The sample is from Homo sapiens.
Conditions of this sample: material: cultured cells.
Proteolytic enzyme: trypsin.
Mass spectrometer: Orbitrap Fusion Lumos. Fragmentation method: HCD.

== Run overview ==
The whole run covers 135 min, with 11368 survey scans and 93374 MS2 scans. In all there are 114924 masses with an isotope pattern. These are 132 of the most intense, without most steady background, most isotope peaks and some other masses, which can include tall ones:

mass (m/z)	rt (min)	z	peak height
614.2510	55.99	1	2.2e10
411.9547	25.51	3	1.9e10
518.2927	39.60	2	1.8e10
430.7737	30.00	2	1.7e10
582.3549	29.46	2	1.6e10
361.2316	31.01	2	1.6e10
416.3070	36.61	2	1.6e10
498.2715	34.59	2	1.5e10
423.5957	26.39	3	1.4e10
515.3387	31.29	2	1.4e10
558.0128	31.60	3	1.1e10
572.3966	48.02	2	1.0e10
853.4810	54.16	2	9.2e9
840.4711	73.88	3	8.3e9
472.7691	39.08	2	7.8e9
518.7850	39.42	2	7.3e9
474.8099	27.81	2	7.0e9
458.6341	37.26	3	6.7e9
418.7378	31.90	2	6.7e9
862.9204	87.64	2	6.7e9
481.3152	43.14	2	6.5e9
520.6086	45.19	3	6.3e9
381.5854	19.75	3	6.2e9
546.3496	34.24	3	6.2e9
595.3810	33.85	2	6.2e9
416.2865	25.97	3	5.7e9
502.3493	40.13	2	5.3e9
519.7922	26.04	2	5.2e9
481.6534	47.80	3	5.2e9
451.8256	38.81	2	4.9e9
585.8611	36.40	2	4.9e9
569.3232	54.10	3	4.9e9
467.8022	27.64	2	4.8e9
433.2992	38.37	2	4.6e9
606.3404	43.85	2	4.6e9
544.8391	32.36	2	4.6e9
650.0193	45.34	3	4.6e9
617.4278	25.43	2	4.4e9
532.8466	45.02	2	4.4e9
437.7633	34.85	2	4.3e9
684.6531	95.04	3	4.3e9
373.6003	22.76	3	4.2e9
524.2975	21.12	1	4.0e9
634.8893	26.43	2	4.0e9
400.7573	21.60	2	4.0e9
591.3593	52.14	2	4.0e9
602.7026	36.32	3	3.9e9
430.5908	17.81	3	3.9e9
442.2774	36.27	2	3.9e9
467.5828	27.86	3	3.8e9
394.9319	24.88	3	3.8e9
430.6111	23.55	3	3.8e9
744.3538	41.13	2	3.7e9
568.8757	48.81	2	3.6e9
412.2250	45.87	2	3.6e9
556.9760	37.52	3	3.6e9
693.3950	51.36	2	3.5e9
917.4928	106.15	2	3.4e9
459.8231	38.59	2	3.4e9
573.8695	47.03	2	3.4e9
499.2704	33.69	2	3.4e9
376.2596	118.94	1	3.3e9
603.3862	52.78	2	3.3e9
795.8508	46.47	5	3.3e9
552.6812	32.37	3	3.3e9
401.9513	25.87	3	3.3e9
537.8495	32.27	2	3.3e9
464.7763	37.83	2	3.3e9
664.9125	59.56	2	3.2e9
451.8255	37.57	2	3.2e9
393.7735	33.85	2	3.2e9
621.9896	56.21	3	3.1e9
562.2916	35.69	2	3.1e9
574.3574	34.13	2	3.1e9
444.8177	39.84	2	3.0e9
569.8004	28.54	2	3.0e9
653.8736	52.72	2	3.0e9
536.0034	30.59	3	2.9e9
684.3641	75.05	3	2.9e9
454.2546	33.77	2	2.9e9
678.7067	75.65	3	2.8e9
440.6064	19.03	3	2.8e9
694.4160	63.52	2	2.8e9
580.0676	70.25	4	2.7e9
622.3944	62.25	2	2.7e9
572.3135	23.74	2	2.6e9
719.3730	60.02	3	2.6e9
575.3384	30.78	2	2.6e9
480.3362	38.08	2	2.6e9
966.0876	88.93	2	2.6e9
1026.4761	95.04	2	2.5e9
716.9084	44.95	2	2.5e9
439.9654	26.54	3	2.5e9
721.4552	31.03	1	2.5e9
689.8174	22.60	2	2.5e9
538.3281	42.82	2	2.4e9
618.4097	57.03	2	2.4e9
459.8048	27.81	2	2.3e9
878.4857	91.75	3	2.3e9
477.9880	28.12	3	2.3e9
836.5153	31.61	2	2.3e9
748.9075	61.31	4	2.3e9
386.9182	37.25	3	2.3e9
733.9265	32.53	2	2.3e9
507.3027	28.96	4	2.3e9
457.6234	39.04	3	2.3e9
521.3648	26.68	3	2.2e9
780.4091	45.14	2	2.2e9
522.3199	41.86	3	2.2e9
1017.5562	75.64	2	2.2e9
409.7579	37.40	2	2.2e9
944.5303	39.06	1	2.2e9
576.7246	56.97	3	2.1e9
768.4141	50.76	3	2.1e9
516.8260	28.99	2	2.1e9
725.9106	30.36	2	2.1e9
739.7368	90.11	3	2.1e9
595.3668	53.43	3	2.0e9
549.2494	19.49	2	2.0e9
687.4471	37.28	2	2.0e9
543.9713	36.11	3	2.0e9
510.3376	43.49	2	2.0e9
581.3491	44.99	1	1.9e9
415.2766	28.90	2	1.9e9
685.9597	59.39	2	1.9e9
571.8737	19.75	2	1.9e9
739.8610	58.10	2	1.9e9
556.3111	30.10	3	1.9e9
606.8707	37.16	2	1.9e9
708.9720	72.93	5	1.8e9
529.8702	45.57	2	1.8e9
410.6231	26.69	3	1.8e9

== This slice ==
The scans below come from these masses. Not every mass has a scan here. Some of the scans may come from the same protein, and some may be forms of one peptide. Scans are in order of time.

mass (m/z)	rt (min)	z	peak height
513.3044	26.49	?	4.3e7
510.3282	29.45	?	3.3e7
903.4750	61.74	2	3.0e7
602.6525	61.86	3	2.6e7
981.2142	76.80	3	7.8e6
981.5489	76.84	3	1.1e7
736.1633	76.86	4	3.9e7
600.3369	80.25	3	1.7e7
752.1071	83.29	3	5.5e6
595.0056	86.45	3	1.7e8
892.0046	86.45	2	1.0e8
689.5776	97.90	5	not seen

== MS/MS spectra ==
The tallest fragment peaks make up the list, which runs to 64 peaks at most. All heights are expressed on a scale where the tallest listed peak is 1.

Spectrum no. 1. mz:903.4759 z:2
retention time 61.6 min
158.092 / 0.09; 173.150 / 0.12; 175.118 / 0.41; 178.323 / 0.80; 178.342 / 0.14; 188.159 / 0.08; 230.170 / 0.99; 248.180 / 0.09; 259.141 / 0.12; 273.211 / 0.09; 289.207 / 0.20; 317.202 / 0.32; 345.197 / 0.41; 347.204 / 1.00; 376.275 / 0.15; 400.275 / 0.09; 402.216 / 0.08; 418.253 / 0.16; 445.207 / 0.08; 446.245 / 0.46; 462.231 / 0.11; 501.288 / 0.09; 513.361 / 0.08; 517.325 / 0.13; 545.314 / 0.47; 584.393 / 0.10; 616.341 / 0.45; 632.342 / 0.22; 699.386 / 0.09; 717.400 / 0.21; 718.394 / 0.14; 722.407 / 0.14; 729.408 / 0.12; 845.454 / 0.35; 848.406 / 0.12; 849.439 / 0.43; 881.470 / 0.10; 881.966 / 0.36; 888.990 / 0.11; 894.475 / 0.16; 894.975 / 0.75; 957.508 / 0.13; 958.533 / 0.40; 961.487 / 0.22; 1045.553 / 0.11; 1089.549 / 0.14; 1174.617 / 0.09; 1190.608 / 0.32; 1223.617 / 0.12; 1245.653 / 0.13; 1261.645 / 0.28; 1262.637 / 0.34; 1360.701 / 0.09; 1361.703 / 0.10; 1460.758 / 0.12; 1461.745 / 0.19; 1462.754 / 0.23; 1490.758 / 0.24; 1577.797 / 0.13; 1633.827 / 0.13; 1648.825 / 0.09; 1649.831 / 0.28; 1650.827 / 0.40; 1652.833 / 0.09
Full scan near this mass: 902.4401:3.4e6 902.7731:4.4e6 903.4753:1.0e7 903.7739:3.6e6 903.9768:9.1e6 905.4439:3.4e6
Candidates, best first: {"(+229.16)-DTVATQLSEAVDATR": "99%"}
Protein: Perilipin-3 (PLIN3, O60664)
Annotated peaks:
  347.204 y3
  230.170 cleaved tag
  894.975 p-NH3^2
  545.314 b3
  446.245 b2
  616.341 b4
  175.118 y1
  345.197 b1
  958.533 b7
  845.454 b6
  1190.608 y11
  317.202 a1
  1261.645 y12
  1462.754 y14 13C
  632.342 y6
  961.487 y9
  717.400 b5
  1461.745 y14
  894.475 p-H2O^2
  418.253 a2
  1089.549 y10
  1245.653 b10
  517.325 a3
  848.406 y8
  259.141 y2-NH3
  462.231 y4
  1045.553 b8
  1361.703 y13 13C
  1174.617 b9
  1360.701 y13
  699.386 b5-H2O
  158.092 y1-NH3
  445.207 y4-NH3
Probable second peptide in the scan: (+229.16)-GILAADESVGSMAK(+229.16), 2+, precursor 904.00. Ions: y1 376.275, b2 400.275, b3 513.361, b4 584.393, y5 722.407, y10 1223.617

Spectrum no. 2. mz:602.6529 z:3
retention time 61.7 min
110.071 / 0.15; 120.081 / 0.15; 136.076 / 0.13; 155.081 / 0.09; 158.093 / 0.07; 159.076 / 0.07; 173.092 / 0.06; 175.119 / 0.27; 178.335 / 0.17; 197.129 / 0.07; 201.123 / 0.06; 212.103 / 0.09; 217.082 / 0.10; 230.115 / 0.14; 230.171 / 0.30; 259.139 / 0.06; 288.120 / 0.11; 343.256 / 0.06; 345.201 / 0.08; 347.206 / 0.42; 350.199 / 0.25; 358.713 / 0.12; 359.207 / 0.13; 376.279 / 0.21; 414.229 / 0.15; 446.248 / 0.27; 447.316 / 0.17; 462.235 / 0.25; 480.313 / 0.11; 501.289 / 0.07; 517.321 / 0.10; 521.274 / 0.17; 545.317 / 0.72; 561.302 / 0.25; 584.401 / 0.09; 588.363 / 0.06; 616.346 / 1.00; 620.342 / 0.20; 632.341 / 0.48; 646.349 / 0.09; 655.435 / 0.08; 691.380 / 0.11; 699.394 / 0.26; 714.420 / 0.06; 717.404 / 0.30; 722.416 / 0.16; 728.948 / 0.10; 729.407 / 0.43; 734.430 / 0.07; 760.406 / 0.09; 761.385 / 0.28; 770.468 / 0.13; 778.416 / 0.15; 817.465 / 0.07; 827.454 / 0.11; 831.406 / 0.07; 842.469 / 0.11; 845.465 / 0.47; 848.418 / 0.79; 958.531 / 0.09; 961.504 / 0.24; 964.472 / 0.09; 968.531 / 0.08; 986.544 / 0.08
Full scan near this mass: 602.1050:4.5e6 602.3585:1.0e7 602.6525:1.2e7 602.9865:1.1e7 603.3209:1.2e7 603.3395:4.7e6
Same neutral mass as scan 1, at another charge and at about the same time. The peaks in common include that scan's b5, b6, y1, y3, y4, y6, y8 and y9.
Candidates, best first: {"(+229.16)-DTVATQLSEAVDATR": "99%"}
Protein: Perilipin-3 (PLIN3, O60664)
Annotated peaks:
  848.418 y8
  545.317 b3
  632.341 y6
  845.465 b6
  347.206 y3
  230.171 cleaved tag
  717.404 b5
  761.385 y7
  446.248 b2
  175.119 y1
  699.394 b5-H2O
  561.302 y5
  462.235 y4
  961.504 y9
  230.115 int. TQ
  827.454 b6-H2O
  288.120 int. SEA
  517.321 a3
  217.082 int. SE
  212.103 int. TQ-H2O
  155.081 int. AT-H2O
  345.201 b1
  817.465 a6
  158.093 y1-NH3
  259.139 y2-NH3
  201.123 int. TV
  173.092 int. AT
Probable second peptide in the scan: (+229.16)-GILAADESVGSMAK(+229.16), 3+, precursor 603.01. Ions: y1 376.279, y2 447.316, b4 584.401, b5 655.435, y5 722.416, b6 770.468, b8 986.544

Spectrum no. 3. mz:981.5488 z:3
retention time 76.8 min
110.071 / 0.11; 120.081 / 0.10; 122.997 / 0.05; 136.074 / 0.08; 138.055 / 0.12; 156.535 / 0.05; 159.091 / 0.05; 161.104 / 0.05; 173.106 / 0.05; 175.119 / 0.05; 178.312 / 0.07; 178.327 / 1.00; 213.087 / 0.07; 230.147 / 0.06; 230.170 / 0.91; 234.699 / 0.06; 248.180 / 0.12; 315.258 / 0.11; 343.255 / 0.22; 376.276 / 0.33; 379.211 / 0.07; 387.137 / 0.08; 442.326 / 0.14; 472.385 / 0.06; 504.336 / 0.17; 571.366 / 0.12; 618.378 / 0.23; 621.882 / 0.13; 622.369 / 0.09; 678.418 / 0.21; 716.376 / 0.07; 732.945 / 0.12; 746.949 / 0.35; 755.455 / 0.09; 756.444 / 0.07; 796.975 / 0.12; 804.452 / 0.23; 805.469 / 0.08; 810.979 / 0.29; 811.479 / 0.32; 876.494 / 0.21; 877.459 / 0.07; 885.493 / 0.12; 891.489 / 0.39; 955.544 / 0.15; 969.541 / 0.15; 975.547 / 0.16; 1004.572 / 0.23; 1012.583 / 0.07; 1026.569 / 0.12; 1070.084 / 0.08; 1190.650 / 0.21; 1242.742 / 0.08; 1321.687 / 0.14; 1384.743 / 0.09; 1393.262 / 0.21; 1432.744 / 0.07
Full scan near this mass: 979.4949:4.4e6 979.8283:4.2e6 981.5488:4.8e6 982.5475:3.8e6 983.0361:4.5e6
Candidates, best first: {"(+229.16)-LVEGQEK(+229.16)LHQMWLSWNQK(+229.16) at M+1": "99%"}
Protein: Perilipin-3 (PLIN3, O60664)
Annotated peaks:
  230.170 cleaved tag
  891.489 y5
  746.949 b9^2
  376.276 y1
  811.479 b10^2 13C
  810.979 b10^2
  1004.572 y6
  804.452 y4
  618.378 y3
  343.255 b1
  876.494 b11^2
  678.418 b8^2
  1190.650 y7
  504.336 y2
  975.547 p-NH3^3
  969.541 b12^2
  442.326 b2
  1321.687 y8
  621.882 b7^2
  885.493 b6
  571.366 b3
  110.071 immonium H
  315.258 a1
  1242.742 b7
  716.376 y9-H2O^2
  756.444 b5
  1432.744 y9-NH3
  379.211 int. LHQ
  159.091 immonium W

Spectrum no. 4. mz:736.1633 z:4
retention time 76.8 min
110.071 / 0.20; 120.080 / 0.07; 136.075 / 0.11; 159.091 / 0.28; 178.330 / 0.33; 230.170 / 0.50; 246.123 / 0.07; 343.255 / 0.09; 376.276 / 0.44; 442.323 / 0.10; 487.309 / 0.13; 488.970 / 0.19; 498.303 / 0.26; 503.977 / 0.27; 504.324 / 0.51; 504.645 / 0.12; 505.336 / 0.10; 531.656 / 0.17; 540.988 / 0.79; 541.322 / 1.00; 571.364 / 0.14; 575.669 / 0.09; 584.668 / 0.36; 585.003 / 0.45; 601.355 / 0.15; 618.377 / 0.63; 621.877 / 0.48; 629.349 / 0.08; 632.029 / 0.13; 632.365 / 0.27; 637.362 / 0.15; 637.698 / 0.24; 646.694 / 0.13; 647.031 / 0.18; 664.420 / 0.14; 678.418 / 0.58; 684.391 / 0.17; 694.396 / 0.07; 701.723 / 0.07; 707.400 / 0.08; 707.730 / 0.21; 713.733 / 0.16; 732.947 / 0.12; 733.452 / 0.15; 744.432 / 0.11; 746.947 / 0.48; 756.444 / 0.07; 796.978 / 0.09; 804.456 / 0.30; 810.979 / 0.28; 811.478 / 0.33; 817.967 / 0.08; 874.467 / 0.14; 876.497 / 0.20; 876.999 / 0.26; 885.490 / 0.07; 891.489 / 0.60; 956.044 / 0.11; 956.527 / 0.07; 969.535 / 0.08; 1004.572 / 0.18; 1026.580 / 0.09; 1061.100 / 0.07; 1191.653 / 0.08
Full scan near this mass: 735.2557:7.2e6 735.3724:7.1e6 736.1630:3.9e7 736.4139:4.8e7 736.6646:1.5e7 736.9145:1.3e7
Candidates, best first: {"(+229.16)-LVEGQEK(+229.16)LHQMWLSWNQK(+229.16)": "99%"}
Protein: Perilipin-3 (PLIN3, O60664)
Annotated peaks:
  541.322 b10^3 13C
  540.988 b10^3
  618.377 y3
  891.489 y5
  678.418 b8^2
  230.170 cleaved tag
  746.947 b9^2
  621.877 b7^2
  585.003 b11^3 13C
  376.276 y1
  584.668 b11^3
  811.478 b10^2 13C
  804.456 y4
  159.091 immonium W
  810.979 b10^2
  876.999 b11^2 13C
  498.303 b9^3
  110.071 immonium H
  876.497 b11^2
  647.031 b12^3 13C
  1004.572 y6
  684.391 b13^3
  601.355 y3-NH3
  571.364 b3
  874.467 y5-NH3
  646.694 b12^3
  487.309 y2-NH3
  442.323 b2
  343.255 b1
  969.535 b12^2
  885.490 b6
  756.444 b5

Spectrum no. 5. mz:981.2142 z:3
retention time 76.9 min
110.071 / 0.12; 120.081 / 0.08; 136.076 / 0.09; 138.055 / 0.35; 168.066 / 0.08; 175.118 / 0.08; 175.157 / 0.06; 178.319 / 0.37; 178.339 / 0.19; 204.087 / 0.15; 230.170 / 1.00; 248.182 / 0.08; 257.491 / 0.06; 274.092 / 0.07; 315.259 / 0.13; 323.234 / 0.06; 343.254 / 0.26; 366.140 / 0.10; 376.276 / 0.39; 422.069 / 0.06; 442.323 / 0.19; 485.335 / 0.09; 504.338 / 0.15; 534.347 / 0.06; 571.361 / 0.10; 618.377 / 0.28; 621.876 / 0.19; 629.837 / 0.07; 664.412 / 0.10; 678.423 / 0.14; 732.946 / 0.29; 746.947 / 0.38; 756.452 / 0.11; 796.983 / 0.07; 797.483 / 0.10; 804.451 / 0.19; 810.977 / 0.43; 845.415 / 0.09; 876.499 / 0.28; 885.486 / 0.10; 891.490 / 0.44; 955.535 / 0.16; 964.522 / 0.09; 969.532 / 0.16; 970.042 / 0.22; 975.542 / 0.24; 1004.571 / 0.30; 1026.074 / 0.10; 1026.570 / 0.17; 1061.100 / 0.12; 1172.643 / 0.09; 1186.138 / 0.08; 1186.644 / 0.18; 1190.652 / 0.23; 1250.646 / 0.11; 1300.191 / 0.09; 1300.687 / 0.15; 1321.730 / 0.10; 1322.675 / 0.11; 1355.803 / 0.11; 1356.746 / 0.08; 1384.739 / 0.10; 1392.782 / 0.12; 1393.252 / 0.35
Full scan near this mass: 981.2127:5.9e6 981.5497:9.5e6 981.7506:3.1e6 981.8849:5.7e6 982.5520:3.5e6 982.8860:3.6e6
The same neutral mass as scan 4, at another charge and at about the same time. Recurring here: scan 4's b10^2, b11^2, b12^2, y1, y3, y4, y5 and y6.
Candidates, best first: {"(+229.16)-LVEGQEK(+229.16)LHQMWLSWNQK(+229.16)": "99%"}
Protein: Perilipin-3 (PLIN3, O60664)
Annotated peaks:
  230.170 cleaved tag
  891.490 y5
  810.977 b10^2
  376.276 y1
  746.947 b9^2
  1004.571 y6
  618.377 y3
  876.499 b11^2
  343.254 b1
  975.542 p-NH3^3
  1190.652 y7
  970.042 b12^2 13C
  804.451 y4
  621.876 b7^2
  442.323 b2
  1186.644 y15^2 13C
  1026.570 b13^2 13C
  969.532 b12^2
  1300.687 y17^2 13C
  504.338 y2
  678.423 b8^2
  315.259 a1
  110.071 immonium H
  1250.646 y16^2
  756.452 b5
  885.486 b6
  1026.074 b13^2
  571.361 b3
  1172.643 y7-H2O
  1300.191 y17^2
  1186.138 y15^2

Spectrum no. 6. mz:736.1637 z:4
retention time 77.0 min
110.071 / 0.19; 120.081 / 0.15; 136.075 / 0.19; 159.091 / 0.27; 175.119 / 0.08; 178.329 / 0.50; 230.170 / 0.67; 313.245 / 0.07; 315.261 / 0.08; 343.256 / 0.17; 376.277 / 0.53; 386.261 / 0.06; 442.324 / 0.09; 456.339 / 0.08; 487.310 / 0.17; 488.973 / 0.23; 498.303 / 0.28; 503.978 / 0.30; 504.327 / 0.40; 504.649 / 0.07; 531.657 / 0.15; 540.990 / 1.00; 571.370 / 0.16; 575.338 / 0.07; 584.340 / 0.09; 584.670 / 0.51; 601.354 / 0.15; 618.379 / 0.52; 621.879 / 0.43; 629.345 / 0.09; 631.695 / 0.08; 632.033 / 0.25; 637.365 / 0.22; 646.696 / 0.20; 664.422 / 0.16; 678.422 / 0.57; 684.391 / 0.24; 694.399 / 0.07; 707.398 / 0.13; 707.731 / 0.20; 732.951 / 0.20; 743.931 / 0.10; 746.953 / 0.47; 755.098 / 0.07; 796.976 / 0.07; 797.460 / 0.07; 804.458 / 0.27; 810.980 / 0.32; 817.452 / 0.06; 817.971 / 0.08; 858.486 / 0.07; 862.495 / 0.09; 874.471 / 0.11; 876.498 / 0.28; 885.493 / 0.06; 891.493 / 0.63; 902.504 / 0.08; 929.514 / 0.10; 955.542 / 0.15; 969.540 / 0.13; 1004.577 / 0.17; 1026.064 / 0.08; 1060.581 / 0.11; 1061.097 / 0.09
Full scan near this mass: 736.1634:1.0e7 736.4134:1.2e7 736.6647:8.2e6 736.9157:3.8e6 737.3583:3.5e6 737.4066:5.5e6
Same precursor as scan 4 and at about the same time. The peaks in common include that scan's b12^2, b12^3, b13^3, y1, y3, y4, y5 and y6.
Candidates, best first: {"(+229.16)-LVEGQEK(+229.16)LHQMWLSWNQK(+229.16)": "99%"}
Protein: Perilipin-3 (PLIN3, O60664)
Annotated peaks:
  540.990 b10^3
  230.170 cleaved tag
  891.493 y5
  678.422 b8^2
  376.277 y1
  618.379 y3
  584.670 b11^3
  746.953 b9^2
  621.879 b7^2
  810.980 b10^2
  498.303 b9^3
  876.498 b11^2
  159.091 immonium W
  804.458 y4
  684.391 b13^3
  646.696 b12^3
  110.071 immonium H
  487.310 y2-NH3
  343.256 b1
  1004.577 y6
  571.370 b3
  601.354 y3-NH3
  969.540 b12^2
  874.471 y5-NH3
  442.324 b2
  315.261 a1
  885.493 b6

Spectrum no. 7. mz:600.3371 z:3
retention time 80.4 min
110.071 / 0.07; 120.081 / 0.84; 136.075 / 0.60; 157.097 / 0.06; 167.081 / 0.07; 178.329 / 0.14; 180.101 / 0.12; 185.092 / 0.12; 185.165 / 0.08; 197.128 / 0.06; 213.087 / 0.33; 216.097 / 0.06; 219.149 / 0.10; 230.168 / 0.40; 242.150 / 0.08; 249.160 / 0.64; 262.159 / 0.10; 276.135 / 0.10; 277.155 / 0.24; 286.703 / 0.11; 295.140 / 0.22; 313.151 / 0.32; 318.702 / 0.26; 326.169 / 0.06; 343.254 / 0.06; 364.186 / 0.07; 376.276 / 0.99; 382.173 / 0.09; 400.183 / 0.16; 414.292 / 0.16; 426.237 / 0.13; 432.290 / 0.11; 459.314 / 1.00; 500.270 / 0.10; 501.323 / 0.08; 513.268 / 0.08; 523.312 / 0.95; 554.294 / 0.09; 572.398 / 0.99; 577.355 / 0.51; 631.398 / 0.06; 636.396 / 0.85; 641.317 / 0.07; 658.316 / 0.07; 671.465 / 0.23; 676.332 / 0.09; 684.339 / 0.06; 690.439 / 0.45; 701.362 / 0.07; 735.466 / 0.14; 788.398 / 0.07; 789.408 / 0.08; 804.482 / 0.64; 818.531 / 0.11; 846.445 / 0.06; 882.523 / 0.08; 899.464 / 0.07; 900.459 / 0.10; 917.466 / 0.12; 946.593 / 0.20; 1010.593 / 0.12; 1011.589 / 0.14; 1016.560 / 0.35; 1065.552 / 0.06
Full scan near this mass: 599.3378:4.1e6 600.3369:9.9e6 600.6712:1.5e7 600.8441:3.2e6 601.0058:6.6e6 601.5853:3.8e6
Candidates, best first: {"LYSPSQIGAFVLM(+15.99)K(+229.16)": "99%"}
Protein: Stress-70 protein, mitochondrial (HSPA9, P38646)
Annotated peaks:
  459.314 y2-CH4SO
  376.276 y1
  572.398 y3-CH4SO
  523.312 y2
  636.396 y3
  120.081 immonium F
  249.160 a2
  136.075 immonium Y
  230.168 cleaved tag
  313.151 int. PSQ
  318.702 y3^2
  277.155 b2
  671.465 y4-CH4SO
  295.140 int. PSQ-H2O
  946.593 y7-CH4SO
  400.183 int. SPSQ
  1011.589 y7 13C
  735.466 y4
  426.237 int. PSQI
  185.092 int. SP
  917.466 b9
  1010.593 y7
  286.703 y3-CH4SO^2
  818.531 y5-CH4SO
  262.159 y2^2
  276.135 int. GAF
  676.332 b6
  554.294 int. PSQIGA
  882.523 y5
  242.150 int. QI
  789.408 b7
  364.186 b3
  899.464 b9-H2O
  658.316 b6-H2O
  167.081 int. SP-H2O
  216.097 int. SQ
  846.445 b8
  157.097 int. SP-CO

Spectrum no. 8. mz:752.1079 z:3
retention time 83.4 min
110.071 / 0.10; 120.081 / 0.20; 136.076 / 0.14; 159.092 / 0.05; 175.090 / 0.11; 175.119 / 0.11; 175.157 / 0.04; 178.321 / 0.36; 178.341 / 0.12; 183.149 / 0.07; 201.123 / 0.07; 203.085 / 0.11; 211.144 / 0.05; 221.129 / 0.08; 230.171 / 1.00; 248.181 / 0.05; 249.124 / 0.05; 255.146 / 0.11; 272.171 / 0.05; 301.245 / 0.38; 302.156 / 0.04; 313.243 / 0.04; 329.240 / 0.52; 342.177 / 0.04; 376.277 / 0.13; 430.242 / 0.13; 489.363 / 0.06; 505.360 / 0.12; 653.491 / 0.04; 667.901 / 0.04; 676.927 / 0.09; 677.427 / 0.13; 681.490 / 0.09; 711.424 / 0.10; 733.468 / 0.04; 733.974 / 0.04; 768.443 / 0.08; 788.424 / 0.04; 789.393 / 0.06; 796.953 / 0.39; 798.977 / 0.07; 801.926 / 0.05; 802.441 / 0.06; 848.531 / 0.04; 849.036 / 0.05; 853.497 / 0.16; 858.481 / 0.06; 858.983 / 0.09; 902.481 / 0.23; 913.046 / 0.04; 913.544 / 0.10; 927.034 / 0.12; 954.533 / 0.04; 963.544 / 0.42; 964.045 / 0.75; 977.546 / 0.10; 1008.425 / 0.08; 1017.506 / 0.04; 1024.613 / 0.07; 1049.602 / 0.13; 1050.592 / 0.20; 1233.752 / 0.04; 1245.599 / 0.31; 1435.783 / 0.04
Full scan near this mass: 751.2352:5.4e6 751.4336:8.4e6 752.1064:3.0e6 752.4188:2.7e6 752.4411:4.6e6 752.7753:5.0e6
Candidates, best first: {"(+229.16)-VPILK(+229.16)PMDLMVEASPR": "99%"}
Protein: Serine/threonine-protein phosphatase 2A 55 kDa regulatory subunit B delta isoform (PPP2R2D, Q66LE6)
Annotated peaks:
  230.171 cleaved tag
  964.045 y15^2 13C
  329.240 b1
  963.544 y15^2
  301.245 a1
  1245.599 y11
  902.481 y8
  430.242 y4
  677.427 b8^2 13C
  505.360 b5^2
  255.146 y2-NH3
  175.119 y1
  681.490 int. PILK(+229.16)
  858.983 y13^2 13C
  676.927 b8^2
  798.977 b10^2
  858.481 y13^2
  789.393 y7
  801.926 y12^2
  272.171 y2
  849.036 b11^2 13C
  1017.506 y9
  913.046 b12^2
  342.177 y3-NH3
  733.974 b9^2 13C
  848.531 b11^2
  733.468 b9^2
  954.533 y15-H2O^2

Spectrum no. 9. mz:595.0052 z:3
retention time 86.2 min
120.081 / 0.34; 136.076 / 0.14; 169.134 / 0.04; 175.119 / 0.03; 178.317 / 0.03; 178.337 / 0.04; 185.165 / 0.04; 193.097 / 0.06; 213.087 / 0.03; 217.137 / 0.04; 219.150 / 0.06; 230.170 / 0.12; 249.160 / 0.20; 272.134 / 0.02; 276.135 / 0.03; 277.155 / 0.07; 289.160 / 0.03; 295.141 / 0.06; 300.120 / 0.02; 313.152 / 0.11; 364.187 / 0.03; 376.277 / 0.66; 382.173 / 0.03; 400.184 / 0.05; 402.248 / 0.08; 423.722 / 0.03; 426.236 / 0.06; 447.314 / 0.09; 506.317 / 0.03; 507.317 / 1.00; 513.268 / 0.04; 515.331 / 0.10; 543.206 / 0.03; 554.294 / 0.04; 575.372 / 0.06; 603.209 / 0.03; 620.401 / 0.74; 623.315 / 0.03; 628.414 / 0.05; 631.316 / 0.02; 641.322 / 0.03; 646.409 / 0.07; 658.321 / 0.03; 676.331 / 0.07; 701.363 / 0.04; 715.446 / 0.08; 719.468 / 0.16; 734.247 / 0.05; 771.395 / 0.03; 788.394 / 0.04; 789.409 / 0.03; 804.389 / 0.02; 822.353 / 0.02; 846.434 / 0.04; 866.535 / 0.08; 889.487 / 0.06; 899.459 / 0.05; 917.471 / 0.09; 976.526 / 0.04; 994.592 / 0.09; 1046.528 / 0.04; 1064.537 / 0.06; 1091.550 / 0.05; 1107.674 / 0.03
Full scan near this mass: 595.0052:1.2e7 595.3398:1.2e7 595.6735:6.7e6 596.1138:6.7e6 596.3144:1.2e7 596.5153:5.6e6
Compared with scan 7, this peptide measures about 16.00 Da lighter. Recurring here: that scan's b2, b3, b6, b7, b8, b9 and y1. Shifted by that mass: that scan's y2 to 507.317, y3 to 620.401, y4 to 719.468, y5 to 866.535, y7 to 994.592.
Candidates, best first: {"LYSPSQIGAFVLMK(+229.16)": "99%"}
Protein: Stress-70 protein, mitochondrial (HSPA9, P38646)
Annotated peaks:
  507.317 y2
  620.401 y3
  376.277 y1
  120.081 immonium F
  249.160 a2
  719.468 y4
  136.076 immonium Y
  230.170 cleaved tag
  313.152 int. PSQ
  917.471 b9
  994.592 y7
  866.535 y5
  277.155 b2
  676.331 b6
  426.236 int. PSQI
  1064.537 b10
  295.141 int. PSQ-H2O
  899.459 b9-H2O
  400.184 int. SPSQ
  846.434 b8
  554.294 int. PSQIGA
  1046.528 b10-H2O
  658.321 b6-H2O
  276.135 int. GAF
  789.409 b7
  364.187 b3
  1107.674 y8
  771.395 b7-H2O

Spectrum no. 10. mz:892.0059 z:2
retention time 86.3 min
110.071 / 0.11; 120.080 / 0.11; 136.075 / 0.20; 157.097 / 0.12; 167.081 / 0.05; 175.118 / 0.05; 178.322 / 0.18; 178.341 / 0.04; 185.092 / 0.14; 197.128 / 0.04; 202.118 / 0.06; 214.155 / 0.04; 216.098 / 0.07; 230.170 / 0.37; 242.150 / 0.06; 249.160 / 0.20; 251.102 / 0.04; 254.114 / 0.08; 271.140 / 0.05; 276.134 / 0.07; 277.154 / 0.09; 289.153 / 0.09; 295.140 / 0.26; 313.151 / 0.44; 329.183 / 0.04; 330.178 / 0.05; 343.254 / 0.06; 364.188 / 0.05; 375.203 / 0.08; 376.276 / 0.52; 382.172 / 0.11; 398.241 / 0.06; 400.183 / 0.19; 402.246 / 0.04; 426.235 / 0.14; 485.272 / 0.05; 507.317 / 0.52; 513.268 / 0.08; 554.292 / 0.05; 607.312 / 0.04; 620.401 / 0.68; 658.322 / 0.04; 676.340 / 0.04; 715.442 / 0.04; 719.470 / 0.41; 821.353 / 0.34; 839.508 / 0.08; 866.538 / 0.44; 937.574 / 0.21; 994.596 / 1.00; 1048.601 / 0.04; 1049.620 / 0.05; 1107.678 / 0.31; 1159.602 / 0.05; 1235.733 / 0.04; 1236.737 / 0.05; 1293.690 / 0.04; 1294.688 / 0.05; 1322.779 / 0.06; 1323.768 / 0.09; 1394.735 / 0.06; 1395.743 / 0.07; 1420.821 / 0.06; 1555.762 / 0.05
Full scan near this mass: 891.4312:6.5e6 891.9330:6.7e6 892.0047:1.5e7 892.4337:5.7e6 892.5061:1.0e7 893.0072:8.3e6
Same neutral mass as scan 9, at another charge and at about the same time. The peaks in common include scan 9's b3, y1, y2, y3, y4, y5, y7 and y8.
Candidates, best first: {"LYSPSQIGAFVLMK(+229.16)": "99%"}
Protein: Stress-70 protein, mitochondrial (HSPA9, P38646)
Annotated peaks:
  994.596 y7
  620.401 y3
  507.317 y2
  376.276 y1
  866.538 y5
  313.151 int. PSQ
  719.470 y4
  230.170 cleaved tag
  1107.678 y8
  295.140 int. PSQ-H2O
  937.574 y6
  249.160 a2
  136.075 immonium Y
  400.183 int. SPSQ
  185.092 int. SP
  426.235 int. PSQI
  157.097 int. SP-CO
  120.080 immonium F
  277.154 b2
  375.203 int. GAFV
  276.134 int. GAF
  216.098 int. SQ
  242.150 int. QI
  1322.779 y10
  167.081 int. SP-H2O
  554.292 int. PSQIGA
  1236.737 y9 13C
  364.188 b3
  214.155 int. QI-CO
  251.102 int. YS
  329.183 int. SQI
  1235.733 y9
  658.322 b6-H2O

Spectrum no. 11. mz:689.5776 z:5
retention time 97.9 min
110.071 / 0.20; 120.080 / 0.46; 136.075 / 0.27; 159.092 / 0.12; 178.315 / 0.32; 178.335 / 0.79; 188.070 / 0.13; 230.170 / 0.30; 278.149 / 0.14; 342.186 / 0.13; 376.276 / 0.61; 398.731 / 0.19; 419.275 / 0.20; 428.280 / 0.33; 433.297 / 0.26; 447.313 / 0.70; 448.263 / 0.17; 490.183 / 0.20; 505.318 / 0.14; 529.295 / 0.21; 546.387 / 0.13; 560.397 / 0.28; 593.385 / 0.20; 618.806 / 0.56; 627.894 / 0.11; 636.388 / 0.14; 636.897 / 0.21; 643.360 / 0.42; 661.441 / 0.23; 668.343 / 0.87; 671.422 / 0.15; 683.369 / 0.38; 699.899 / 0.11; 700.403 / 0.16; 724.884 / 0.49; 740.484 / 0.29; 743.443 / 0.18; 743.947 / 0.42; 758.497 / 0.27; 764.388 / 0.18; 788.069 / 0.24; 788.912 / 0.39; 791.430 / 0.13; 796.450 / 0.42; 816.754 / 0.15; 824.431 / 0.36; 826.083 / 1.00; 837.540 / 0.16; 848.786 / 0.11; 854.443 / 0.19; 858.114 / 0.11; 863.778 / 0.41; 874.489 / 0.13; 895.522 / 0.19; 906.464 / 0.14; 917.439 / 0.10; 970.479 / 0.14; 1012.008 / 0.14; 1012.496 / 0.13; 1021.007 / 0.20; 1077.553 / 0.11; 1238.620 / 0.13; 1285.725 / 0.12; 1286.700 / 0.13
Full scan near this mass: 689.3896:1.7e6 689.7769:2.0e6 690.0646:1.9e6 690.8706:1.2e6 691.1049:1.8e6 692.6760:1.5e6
Candidates, best first: {"(+229.16)-QRPMFMSEVIQAYETLHANLPPTLAK(+229.16)": "99%"}
Protein: Symplekin (SYMPK, Q92797)
Annotated peaks:
  826.083 b19^3
  668.343 b9^2
  447.313 y2
  376.276 y1
  618.806 b8^2
  724.884 b10^2
  120.080 immonium F
  743.947 y12-H2O^2
  863.778 b20^3
  788.912 b11^2
  824.431 b12^2
  428.280 y6^2
  230.170 cleaved tag
  740.484 y5-H2O
  560.397 y3
  136.075 immonium Y
  758.497 y5
  788.069 b18^3
  661.441 y4
  110.071 immonium H
  419.275 y6-H2O^2
  1021.007 b15^2
  764.388 b17^3
  837.540 y6-H2O
  1012.008 b15-H2O^2
  970.479 b14^2
  1012.496 b15-NH3^2
  1238.620 b19^2
  1077.553 b16^2

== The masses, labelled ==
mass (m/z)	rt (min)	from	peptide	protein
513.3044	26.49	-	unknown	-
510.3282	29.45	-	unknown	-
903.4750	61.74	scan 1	(+229.16)-DTVATQLSEAVDATR	PLIN3
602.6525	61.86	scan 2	(+229.16)-DTVATQLSEAVDATR	PLIN3
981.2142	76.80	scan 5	(+229.16)-LVEGQEK(+229.16)LHQMWLSWNQK(+229.16)	PLIN3
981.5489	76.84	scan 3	(+229.16)-LVEGQEK(+229.16)LHQMWLSWNQK(+229.16) at M+1	PLIN3
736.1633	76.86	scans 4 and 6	(+229.16)-LVEGQEK(+229.16)LHQMWLSWNQK(+229.16)	PLIN3
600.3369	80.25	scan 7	LYSPSQIGAFVLM(+15.99)K(+229.16)	HSPA9
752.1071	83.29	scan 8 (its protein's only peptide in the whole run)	(+229.16)-VPILK(+229.16)PMDLMVEASPR	PPP2R2D (rests on one peptide)
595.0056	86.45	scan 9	LYSPSQIGAFVLMK(+229.16)	HSPA9
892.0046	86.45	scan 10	LYSPSQIGAFVLMK(+229.16)	HSPA9
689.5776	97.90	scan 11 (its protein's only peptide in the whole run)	(+229.16)-QRPMFMSEVIQAYETLHANLPPTLAK(+229.16)	SYMPK (rests on one peptide)

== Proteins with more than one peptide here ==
- Scans 1, 2, 3, 4, 5 and 6: 2 peptides of Perilipin-3 (PLIN3, O60664). These scans cover residues 141-155 and 290-307 of its 434 residues.